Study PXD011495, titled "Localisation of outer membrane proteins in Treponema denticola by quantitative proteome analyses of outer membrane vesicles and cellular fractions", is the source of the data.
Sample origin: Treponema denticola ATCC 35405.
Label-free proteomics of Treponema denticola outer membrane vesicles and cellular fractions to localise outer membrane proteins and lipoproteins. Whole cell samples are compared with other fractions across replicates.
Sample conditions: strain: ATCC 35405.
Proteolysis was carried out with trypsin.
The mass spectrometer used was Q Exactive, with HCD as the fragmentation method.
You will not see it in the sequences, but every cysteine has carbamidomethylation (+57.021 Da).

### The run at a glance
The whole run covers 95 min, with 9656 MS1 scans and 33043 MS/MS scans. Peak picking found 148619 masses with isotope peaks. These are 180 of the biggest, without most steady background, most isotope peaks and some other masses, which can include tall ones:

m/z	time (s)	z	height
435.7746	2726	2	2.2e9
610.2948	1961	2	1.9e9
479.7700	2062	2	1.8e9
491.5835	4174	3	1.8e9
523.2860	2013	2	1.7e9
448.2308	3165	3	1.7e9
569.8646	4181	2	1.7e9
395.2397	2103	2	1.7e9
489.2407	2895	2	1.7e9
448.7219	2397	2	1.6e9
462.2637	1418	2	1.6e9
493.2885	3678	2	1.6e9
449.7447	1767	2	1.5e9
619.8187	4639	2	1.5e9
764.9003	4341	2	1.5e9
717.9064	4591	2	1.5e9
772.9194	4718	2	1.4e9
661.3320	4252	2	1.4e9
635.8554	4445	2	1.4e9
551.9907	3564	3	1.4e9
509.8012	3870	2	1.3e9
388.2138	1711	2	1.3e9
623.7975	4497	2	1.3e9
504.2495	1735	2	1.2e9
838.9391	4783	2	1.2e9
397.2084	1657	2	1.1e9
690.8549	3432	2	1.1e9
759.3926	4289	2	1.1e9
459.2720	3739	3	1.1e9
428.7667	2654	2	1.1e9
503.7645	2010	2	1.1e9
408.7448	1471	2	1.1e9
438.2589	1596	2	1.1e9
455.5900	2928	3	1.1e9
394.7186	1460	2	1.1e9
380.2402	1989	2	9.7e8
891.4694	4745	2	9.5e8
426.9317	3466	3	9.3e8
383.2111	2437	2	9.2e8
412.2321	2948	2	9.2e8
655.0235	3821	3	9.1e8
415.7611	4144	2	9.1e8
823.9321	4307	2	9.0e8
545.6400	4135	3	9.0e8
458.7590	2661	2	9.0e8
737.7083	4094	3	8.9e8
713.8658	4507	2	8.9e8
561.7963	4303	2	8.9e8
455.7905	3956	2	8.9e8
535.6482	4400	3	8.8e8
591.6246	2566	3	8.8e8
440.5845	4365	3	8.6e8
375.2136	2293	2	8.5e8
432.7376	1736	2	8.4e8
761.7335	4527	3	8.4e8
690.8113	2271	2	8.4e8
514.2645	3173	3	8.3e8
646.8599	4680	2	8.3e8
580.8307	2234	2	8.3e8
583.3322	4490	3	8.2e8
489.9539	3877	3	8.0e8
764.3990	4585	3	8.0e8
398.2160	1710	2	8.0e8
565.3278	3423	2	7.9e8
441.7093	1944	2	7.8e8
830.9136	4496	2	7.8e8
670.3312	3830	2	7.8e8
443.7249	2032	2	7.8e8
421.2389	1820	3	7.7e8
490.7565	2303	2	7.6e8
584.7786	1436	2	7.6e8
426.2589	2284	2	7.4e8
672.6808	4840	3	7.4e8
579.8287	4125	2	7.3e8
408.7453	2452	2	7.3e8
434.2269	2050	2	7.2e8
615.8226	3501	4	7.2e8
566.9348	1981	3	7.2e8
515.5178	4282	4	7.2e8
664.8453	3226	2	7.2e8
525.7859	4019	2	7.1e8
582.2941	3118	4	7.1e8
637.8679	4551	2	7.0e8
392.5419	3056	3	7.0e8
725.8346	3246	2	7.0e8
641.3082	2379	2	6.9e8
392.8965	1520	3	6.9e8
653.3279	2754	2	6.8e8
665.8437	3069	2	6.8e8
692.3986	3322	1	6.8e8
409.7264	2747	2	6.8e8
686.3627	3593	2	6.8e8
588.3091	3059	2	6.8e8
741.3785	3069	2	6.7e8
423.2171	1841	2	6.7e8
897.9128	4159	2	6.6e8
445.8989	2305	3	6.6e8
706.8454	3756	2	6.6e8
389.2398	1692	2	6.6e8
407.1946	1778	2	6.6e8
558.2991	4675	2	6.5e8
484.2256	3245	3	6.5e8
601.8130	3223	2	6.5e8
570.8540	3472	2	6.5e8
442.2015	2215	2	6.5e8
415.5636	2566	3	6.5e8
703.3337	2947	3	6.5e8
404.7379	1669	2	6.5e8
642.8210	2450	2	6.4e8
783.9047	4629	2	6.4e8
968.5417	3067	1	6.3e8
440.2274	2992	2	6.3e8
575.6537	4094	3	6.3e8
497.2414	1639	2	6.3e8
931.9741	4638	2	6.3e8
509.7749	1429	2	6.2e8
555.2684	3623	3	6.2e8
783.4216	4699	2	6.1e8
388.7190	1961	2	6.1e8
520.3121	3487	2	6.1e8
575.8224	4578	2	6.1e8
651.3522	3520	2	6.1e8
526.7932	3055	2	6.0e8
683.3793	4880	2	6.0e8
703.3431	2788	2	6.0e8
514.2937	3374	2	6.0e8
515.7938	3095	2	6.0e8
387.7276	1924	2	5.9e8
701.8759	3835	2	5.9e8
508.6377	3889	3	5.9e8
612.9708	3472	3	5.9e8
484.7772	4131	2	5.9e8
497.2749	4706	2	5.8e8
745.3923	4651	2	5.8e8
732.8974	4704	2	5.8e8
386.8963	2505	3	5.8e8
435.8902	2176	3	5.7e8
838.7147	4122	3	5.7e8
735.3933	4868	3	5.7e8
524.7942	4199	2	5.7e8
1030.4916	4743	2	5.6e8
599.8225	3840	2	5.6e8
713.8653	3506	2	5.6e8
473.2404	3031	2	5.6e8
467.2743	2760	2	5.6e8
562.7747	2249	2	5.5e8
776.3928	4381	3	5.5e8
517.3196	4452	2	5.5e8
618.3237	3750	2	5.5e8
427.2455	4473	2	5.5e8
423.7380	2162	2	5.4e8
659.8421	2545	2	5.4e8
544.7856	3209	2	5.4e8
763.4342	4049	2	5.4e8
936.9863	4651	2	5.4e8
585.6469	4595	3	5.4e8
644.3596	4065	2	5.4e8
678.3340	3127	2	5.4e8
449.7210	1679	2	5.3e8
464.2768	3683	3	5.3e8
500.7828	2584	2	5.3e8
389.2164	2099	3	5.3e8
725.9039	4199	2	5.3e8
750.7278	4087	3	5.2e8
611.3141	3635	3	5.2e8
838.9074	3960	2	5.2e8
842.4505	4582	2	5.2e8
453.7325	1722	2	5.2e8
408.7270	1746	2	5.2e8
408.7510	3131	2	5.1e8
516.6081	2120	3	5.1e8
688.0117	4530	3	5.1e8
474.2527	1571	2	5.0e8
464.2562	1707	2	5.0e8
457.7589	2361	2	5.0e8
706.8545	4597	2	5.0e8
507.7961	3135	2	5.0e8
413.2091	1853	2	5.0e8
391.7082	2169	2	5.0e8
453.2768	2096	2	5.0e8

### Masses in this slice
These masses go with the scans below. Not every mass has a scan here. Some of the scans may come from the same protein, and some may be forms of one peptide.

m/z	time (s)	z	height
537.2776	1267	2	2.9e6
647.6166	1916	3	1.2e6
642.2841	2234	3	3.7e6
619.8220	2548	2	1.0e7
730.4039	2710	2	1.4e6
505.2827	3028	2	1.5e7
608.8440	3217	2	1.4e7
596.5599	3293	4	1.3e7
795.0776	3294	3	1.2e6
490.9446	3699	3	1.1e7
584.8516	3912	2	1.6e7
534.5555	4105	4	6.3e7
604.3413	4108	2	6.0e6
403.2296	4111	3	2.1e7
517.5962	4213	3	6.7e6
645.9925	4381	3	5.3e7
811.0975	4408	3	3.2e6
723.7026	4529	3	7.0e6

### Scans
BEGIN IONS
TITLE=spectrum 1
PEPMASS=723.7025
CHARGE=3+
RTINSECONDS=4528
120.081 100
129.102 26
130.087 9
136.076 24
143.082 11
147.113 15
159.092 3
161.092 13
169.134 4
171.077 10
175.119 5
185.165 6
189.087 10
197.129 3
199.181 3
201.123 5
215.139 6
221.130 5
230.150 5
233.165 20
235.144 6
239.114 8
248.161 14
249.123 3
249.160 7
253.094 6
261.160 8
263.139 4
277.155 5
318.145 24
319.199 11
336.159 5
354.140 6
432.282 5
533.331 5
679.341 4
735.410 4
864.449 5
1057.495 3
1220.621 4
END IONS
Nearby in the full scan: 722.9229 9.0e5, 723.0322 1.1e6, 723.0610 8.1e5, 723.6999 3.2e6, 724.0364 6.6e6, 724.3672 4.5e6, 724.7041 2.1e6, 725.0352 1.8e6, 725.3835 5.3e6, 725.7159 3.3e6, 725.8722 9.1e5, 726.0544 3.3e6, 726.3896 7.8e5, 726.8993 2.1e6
Sequence: STFIYVTHDQLEAMTLATK (confident)
Peak identities:
- 120.081: immonium F
- 129.102: y1-H2O
- 130.087: y1-NH3
- 136.076: immonium Y
- 147.113: y1
- 161.092: a2
- 171.077: b2-H2O
- 189.087: b2
- 197.129: TL-H2O internal
- 201.123: VT internal
- 215.139: TL internal
- 221.130: TF-CO internal
- 230.150: y2-H2O
- 233.165: FI-CO internal
- 235.144: YV-CO internal
- 239.114: TH internal
- 248.161: y2
- 249.123: TF internal
- 249.160: IY-CO internal
- 253.094: HD internal
- 261.160: FI internal
- 263.139: YV internal
- 277.155: IY internal
- 318.145: b3-H2O
- 319.199: y3
- 336.159: b3
- 354.140: THD internal
- 432.282: y4
- 533.331: y5
- 679.341: y12^2
- 735.410: y7
- 864.449: y8
- 1220.621: y11

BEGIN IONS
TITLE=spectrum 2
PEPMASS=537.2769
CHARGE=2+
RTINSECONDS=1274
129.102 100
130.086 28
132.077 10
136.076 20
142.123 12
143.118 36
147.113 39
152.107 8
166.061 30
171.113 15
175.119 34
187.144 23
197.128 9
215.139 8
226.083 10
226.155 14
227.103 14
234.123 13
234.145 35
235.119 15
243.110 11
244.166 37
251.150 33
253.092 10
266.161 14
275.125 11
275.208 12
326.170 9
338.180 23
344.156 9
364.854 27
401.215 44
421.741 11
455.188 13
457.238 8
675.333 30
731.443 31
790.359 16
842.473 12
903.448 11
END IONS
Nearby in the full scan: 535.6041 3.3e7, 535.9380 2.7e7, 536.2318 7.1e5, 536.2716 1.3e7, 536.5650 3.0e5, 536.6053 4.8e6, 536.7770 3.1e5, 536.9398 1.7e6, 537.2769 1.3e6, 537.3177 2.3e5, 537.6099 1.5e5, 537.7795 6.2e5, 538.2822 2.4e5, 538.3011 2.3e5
Sequence: AVIDHHPER (likely)
Peak identities:
- 143.118: a2
- 171.113: b2
- 175.119: y1
- 401.215: y3
- 675.333: y5
- 790.359: y6
- 903.448: y7

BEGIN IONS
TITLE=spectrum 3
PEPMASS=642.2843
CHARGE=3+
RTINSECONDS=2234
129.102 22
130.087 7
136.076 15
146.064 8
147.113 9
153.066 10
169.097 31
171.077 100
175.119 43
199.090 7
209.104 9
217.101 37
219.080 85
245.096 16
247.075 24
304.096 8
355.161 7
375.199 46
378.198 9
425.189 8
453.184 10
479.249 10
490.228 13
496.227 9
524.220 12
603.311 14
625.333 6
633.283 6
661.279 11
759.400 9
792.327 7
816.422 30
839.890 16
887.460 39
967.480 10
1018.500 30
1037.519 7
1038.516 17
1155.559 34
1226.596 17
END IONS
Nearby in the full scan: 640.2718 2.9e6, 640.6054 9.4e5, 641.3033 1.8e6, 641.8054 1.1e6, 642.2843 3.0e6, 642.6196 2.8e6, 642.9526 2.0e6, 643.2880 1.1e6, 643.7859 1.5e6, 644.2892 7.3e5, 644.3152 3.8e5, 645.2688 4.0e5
Sequence: DMGSGGGHAHMAGGVIDAER (confident)
Peak identities:
- 175.119: y1
- 209.104: HA internal
- 219.080: a2
- 247.075: b2
- 304.096: b3
- 375.199: y3
- 490.228: y4
- 603.311: y5
- 759.400: y7
- 816.422: y8
- 839.890: y18^2
- 887.460: y9
- 1018.500: y10
- 1155.559: y11
- 1226.596: y12

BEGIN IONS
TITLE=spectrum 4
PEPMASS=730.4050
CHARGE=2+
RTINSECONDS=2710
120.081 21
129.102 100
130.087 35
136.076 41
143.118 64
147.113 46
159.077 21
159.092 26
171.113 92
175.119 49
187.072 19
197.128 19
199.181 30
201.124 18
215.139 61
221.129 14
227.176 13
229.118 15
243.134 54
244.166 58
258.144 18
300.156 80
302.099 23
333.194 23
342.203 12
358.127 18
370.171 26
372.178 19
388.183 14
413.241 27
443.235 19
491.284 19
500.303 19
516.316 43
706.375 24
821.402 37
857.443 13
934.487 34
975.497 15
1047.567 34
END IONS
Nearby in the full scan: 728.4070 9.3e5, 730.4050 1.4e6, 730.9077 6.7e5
Sequence: AVEIIIDSQTKDK (confident)
Peak identities:
- 129.102: y1-H2O
- 130.087: y1-NH3
- 143.118: a2
- 147.113: y1
- 171.113: b2
- 300.156: b3
- 342.203: VEI internal
- 413.241: b4
- 491.284: y4
- 706.375: y6
- 821.402: y7
- 934.487: y8
- 1047.567: y9

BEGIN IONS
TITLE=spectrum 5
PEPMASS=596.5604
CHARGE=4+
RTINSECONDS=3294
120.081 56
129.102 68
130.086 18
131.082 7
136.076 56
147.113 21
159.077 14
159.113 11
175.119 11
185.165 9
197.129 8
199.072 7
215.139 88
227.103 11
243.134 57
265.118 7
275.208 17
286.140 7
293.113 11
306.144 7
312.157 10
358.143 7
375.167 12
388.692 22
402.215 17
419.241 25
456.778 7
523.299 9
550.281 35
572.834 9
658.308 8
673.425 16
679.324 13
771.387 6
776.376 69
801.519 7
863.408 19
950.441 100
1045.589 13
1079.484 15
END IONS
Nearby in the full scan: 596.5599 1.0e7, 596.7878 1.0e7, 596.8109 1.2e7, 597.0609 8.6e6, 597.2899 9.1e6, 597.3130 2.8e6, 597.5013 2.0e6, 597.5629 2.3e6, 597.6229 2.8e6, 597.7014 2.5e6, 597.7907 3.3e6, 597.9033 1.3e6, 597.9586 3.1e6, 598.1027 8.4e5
Sequence: TGFSVNNNYELVDEKGEVIKK (probable)
Peak identities:
- 120.081: immonium F
- 129.102: y1-H2O
- 130.086: y1-NH3
- 131.082: a2
- 136.076: immonium Y
- 147.113: y1
- 159.077: b2
- 275.208: y2
- 286.140: GEV internal
- 306.144: b3
- 375.167: b4-H2O
- 456.778: y8-H2O^2
- 523.299: y9^2
- 572.834: y10^2
- 673.425: y6
- 801.519: y7
- 1045.589: y9

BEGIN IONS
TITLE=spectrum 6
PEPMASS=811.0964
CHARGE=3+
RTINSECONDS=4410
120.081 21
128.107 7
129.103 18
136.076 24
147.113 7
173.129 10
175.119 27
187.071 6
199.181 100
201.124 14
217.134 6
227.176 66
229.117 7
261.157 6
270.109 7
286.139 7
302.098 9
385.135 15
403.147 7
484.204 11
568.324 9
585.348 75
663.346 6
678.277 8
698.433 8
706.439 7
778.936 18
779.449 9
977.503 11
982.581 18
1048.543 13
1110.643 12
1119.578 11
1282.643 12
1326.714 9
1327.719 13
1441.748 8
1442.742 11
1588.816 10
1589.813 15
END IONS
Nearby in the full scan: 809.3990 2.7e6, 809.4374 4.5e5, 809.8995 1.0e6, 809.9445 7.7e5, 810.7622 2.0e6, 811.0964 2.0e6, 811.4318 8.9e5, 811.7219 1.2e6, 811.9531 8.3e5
Sequence: IIIDGETVFDSEQGINIPANKR via the M+2 peak (probable)
Peak identities:
- 120.081: immonium F
- 173.129: TV-CO internal
- 175.119: y1
- 187.071: GE internal
- 199.181: a2
- 201.124: TV internal
- 227.176: b2
- 229.117: ID internal
- 286.139: IDG internal
- 302.098: DGE internal
- 403.147: DGET internal
- 568.324: y5-NH3
- 585.348: y5
- 698.433: y6
- 982.581: y9
- 1110.643: y10
- 1119.578: b21-NH3^2
- 1326.714: y12
- 1327.719: y12+i
- 1441.748: y13
- 1442.742: y13+i
- 1588.816: y14
- 1589.813: y14+i

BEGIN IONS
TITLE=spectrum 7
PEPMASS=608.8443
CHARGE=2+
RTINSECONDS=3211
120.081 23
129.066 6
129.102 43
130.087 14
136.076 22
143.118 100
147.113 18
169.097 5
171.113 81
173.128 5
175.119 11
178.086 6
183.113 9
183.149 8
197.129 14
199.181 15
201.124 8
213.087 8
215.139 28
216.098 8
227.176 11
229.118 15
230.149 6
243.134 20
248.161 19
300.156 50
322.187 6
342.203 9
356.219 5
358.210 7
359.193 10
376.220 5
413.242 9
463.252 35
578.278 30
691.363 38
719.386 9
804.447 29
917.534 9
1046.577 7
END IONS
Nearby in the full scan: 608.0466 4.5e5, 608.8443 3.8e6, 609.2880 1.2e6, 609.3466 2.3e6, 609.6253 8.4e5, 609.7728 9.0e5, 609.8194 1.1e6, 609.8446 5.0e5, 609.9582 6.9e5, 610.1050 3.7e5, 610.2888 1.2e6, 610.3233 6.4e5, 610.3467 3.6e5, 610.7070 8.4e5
Compared with scan 4, this peptide measures about 243.12 Da lighter. Recurring here: that scan's b2, b3, b4 and y1. Moved by the same mass: scan 4's y4 to 248.161 (y2 here), y6 to 463.252 (y4 here), y7 to 578.278 (y5 here), y8 to 691.363 (y6 here), y9 to 804.447 (y7 here).
Sequence: AVEIIIDSQTK (confident)
Peak identities:
- 129.102: y1-H2O
- 130.087: y1-NH3
- 143.118: a2
- 147.113: y1
- 171.113: b2
- 199.181: II-CO internal
- 201.124: VE-CO internal
- 215.139: EI-CO internal
- 216.098: SQ internal
- 227.176: II internal
- 229.118: VE internal
- 230.149: y2-H2O
- 243.134: EI internal
- 248.161: y2
- 300.156: b3
- 342.203: VEI internal
- 356.219: EII internal
- 358.210: y3-H2O
- 359.193: y3-NH3
- 376.220: y3
- 413.242: b4
- 463.252: y4
- 578.278: y5
- 691.363: y6
- 804.447: y7
- 917.534: y8
- 1046.577: y9

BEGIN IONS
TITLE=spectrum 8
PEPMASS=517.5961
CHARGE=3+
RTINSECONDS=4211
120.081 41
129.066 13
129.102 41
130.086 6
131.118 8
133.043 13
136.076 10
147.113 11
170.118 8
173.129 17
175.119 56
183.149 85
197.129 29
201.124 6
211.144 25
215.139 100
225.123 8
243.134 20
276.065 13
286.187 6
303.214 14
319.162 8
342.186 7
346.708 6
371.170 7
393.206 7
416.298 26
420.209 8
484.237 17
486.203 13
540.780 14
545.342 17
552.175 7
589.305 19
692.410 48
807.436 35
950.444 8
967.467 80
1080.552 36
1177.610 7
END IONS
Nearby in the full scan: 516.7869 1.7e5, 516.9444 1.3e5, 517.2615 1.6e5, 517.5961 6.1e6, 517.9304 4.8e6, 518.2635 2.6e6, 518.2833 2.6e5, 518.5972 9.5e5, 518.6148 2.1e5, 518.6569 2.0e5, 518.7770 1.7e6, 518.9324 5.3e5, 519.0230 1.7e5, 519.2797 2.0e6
Sequence: EIMPLCDFEIKR (confident)
Peak identities:
- 120.081: immonium F
- 133.043: immonium C(cam)
- 175.119: y1
- 183.149: PL-CO internal
- 211.144: PL internal
- 215.139: a2
- 225.123: b2-H2O
- 243.134: b2
- 276.065: CD internal
- 286.187: y2-NH3
- 303.214: y2
- 342.186: IMP internal
- 346.708: y5^2
- 393.206: y9^3
- 416.298: y3
- 484.237: y7^2
- 486.203: PLCD internal
- 540.780: y8^2
- 545.342: y4
- 552.175: CDFE internal
- 589.305: y9^2
- 692.410: y5
- 807.436: y6
- 950.444: y7-NH3
- 967.467: y7
- 1080.552: y8
- 1177.610: y9

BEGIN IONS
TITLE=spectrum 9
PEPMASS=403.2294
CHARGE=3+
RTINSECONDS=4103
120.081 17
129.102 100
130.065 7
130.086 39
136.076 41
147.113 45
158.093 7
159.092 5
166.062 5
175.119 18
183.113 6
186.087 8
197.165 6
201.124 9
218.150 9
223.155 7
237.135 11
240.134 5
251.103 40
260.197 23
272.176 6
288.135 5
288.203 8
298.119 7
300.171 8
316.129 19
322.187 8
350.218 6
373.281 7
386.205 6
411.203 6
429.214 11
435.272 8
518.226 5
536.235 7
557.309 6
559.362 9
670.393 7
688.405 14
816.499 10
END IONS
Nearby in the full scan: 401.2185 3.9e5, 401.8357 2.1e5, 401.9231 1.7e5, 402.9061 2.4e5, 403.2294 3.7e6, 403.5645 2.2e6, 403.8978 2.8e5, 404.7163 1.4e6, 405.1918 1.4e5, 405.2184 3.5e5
Sequence: IDYKEWLLK (confident)
Peak identities:
- 129.102: y1-H2O
- 130.086: y1-NH3
- 136.076: immonium Y
- 147.113: y1
- 159.092: immonium W
- 201.124: a2
- 260.197: y2
- 373.281: y3
- 411.203: EWL-H2O internal
- 429.214: EWL internal
- 536.235: DYKE internal
- 557.309: KEWL internal
- 559.362: y4
- 670.393: y5-H2O
- 688.405: y5
- 816.499: y6

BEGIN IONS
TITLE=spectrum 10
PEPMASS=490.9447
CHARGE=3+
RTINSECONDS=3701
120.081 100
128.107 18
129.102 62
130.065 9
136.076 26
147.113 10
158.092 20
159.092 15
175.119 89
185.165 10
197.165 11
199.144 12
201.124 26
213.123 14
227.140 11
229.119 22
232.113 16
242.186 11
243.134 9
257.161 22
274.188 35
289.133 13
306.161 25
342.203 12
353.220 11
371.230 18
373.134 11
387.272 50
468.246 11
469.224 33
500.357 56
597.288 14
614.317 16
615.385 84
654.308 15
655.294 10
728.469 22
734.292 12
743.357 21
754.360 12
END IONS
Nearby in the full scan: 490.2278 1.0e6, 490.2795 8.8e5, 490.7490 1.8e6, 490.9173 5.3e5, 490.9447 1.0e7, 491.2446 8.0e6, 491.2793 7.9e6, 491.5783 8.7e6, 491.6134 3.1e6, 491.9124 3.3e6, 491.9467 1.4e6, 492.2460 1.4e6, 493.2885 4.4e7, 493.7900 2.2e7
Sequence: KLENEEIDLIVR (confident)
Peak identities:
- 158.092: y1-NH3
- 175.119: y1
- 201.124: ID-CO internal
- 229.119: ID internal
- 242.186: b2
- 243.134: LE internal
- 257.161: y2-NH3
- 274.188: y2
- 342.203: IDL internal
- 353.220: b3-H2O
- 371.230: b3
- 373.134: ENE internal
- 387.272: y3
- 468.246: b4-NH3
- 500.357: y4
- 597.288: b5-NH3
- 614.317: b5
- 615.385: y5
- 728.469: y6
- 743.357: b6

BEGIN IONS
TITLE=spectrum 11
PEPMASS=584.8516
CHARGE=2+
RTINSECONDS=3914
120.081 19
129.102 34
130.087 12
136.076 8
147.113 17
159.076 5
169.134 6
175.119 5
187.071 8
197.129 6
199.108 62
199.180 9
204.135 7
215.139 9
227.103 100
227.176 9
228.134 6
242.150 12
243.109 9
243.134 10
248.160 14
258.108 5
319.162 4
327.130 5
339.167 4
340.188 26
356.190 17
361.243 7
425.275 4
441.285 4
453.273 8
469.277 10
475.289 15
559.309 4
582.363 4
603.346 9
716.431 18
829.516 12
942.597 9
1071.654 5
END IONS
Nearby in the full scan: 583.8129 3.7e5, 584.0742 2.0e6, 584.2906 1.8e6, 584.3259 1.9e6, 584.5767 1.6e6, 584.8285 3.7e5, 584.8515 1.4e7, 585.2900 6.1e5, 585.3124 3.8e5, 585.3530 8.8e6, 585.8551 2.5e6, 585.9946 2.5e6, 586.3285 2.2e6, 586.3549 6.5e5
Sequence: PEIILQNLTK (confident)
Peak identities:
- 129.102: y1-H2O
- 130.087: y1-NH3
- 147.113: y1
- 197.129: LT-H2O internal
- 199.108: a2
- 199.180: II-CO internal
- 215.139: LT internal
- 227.103: b2
- 227.176: II internal
- 228.134: NL internal
- 242.150: LQ internal
- 243.109: QN internal
- 243.134: EI internal
- 248.160: y2
- 340.188: b3
- 361.243: y3
- 425.275: a4
- 453.273: b4
- 469.277: ILQN internal
- 475.289: y4
- 603.346: y5
- 716.431: y6
- 829.516: y7
- 942.597: y8
- 1071.654: y9

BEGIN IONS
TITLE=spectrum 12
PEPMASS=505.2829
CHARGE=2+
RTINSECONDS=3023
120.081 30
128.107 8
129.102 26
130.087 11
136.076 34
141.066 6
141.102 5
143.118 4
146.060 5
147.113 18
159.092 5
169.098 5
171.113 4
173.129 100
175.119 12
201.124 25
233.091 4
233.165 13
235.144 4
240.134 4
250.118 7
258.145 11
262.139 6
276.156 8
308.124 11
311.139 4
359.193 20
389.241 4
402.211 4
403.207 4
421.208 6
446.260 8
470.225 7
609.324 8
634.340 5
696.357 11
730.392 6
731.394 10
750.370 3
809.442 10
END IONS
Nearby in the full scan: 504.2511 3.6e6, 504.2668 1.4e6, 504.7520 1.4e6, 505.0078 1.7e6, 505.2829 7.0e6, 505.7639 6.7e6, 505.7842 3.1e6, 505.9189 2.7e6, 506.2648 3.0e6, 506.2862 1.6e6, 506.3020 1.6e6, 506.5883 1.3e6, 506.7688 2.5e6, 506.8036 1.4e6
Sequence: TVLSYGLEK (confident)
Peak identities:
- 129.102: y1-H2O
- 130.087: y1-NH3
- 136.076: immonium Y
- 143.118: GL-CO internal
- 147.113: y1
- 171.113: GL internal
- 173.129: a2
- 201.124: b2
- 258.145: y2-H2O
- 276.156: y2
- 308.124: SYG internal
- 389.241: y3
- 421.208: LSYG internal
- 446.260: y4
- 609.324: y5
- 696.357: y6
- 809.442: y7

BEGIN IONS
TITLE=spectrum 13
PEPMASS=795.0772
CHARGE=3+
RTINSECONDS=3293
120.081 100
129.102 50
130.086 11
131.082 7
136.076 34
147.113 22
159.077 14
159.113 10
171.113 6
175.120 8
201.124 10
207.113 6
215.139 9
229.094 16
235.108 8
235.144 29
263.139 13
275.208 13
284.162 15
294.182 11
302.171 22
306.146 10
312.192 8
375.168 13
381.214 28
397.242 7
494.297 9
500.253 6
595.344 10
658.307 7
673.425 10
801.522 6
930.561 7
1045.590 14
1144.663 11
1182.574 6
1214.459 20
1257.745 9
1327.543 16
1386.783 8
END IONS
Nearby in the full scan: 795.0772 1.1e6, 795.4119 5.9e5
Same neutral mass as scan 5, at another charge and at about the same time. The peaks in common include that scan's b2, b3, y1, y2, y6, y7 and y9.
Sequence: TGFSVNNNYELVDEKGEVIKK (confident)
Peak identities:
- 120.081: immonium F
- 129.102: y1-H2O
- 130.086: y1-NH3
- 131.082: a2
- 136.076: immonium Y
- 147.113: y1
- 159.077: b2
- 207.113: FS-CO internal
- 229.094: NN internal
- 235.108: FS internal
- 275.208: y2
- 306.146: b3
- 375.168: b4-H2O
- 673.425: y6
- 801.522: y7
- 930.561: y8
- 1045.590: y9
- 1144.663: y10
- 1257.745: y11
- 1386.783: y12

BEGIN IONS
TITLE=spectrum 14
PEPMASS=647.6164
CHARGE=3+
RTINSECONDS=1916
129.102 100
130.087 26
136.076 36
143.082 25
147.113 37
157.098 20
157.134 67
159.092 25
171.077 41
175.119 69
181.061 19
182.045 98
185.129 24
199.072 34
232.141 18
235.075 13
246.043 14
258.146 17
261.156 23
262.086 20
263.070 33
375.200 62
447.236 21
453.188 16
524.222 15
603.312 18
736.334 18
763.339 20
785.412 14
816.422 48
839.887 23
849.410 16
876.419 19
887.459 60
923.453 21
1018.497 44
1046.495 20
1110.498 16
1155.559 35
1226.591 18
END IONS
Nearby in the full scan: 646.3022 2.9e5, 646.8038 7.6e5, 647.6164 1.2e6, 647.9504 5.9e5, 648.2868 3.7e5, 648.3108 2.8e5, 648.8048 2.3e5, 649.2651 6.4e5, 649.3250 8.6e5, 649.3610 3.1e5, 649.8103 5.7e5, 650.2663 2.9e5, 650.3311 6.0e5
Relative to scan 3, the neutral mass is about 16.00 Da heavier. The peaks in common include that scan's y3, y5, y8, y9, y10, y11, y12 and y18^2. Moved by the same mass: that scan's b2 to 263.070.
Sequence: DM(+15.99)GSGGGHAHMAGGVIDAER (probable)
Peak identities:
- 175.119: y1
- 199.072: b2-CH4SO
- 235.075: a2
- 263.070: b2
- 375.200: y3
- 603.312: y5
- 816.422: y8
- 839.887: y18^2
- 887.459: y9
- 1018.497: y10
- 1155.559: y11
- 1226.591: y12

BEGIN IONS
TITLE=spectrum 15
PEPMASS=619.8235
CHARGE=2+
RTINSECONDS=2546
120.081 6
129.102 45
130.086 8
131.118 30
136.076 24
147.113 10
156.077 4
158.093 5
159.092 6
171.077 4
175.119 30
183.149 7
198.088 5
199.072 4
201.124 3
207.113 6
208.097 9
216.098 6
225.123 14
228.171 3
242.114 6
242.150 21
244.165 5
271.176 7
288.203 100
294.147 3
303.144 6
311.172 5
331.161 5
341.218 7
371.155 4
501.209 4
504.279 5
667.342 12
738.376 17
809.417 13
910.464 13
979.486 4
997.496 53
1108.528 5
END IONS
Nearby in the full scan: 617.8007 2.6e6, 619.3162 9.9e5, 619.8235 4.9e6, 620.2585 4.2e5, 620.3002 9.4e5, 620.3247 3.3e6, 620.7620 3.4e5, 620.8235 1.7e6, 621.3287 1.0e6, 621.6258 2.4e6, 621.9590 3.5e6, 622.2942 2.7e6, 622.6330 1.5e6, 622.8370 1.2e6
Sequence: IQSTAAYTDIR (confident)
Peak identities:
- 136.076: immonium Y
- 158.093: y1-NH3
- 175.119: y1
- 198.088: QS-H2O internal
- 216.098: QS internal
- 225.123: b2-NH3
- 242.150: b2
- 271.176: y2-NH3
- 288.203: y2
- 311.172: b3-H2O
- 331.161: STAA internal
- 504.279: y4
- 667.342: y5
- 738.376: y6
- 809.417: y7
- 910.464: y8
- 979.486: y9-H2O
- 997.496: y9
- 1108.528: y10-NH3

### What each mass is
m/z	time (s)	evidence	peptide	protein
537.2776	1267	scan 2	AVIDHHPER (uncertain)	DHH superfamily protein, subfamily 1 (Q73RQ8), if the peptide is right
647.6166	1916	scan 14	DM(+15.99)GSGGGHAHMAGGVIDAER	DHH superfamily protein, subfamily 1 (Q73RQ8)
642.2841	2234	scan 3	DMGSGGGHAHMAGGVIDAER	DHH superfamily protein, subfamily 1 (Q73RQ8)
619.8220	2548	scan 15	IQSTAAYTDIR	DHH superfamily protein, subfamily 1 (Q73RQ8)
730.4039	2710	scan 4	AVEIIIDSQTKDK	ABC transporter, ATP-binding protein (Q73RA9)
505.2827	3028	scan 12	TVLSYGLEK	ABC transporter, ATP-binding protein (Q73RA9)
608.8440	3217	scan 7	AVEIIIDSQTK	ABC transporter, ATP-binding protein (Q73RA9)
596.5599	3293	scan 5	TGFSVNNNYELVDEKGEVIKK	ABC transporter, ATP-binding protein (Q73RA9)
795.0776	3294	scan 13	TGFSVNNNYELVDEKGEVIKK	ABC transporter, ATP-binding protein (Q73RA9)
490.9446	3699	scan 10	KLENEEIDLIVR	ABC transporter, ATP-binding protein (Q73RA9)
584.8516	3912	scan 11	PEIILQNLTK	ABC transporter, ATP-binding protein (Q73RA9)
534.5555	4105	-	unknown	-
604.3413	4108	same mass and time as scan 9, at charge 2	IDYKEWLLK	ABC transporter, ATP-binding protein (Q73RA9)
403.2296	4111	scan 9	IDYKEWLLK	ABC transporter, ATP-binding protein (Q73RA9)
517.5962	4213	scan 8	EIMPLCDFEIKR	ABC transporter, ATP-binding protein (Q73RA9)
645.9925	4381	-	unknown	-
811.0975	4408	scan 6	IIIDGETVFDSEQGINIPANKR via the M+2 peak	ABC transporter, ATP-binding protein (Q73RA9)
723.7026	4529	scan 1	STFIYVTHDQLEAMTLATK	ABC transporter, ATP-binding protein (Q73RA9)

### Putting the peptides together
- Scans 1, 4, 5, 6, 7, 8, 9, 10, 11, 12 and 13: 10 peptides of ABC transporter, ATP-binding protein (TDE_0182, Q73RA9). These scans cover residues 2-11, 60-81, 111-122, 136-148, 176-184, 213-233, 236-247, 317-335 and 404-412 of its 549 residues.
- Scans 3, 14 and 15: 2 peptides of DHH superfamily protein, subfamily 1 (TDE_0027, Q73RQ8). These scans cover residues 116-126 and 282-301 of its 327 residues. Scan 2 may belong here too.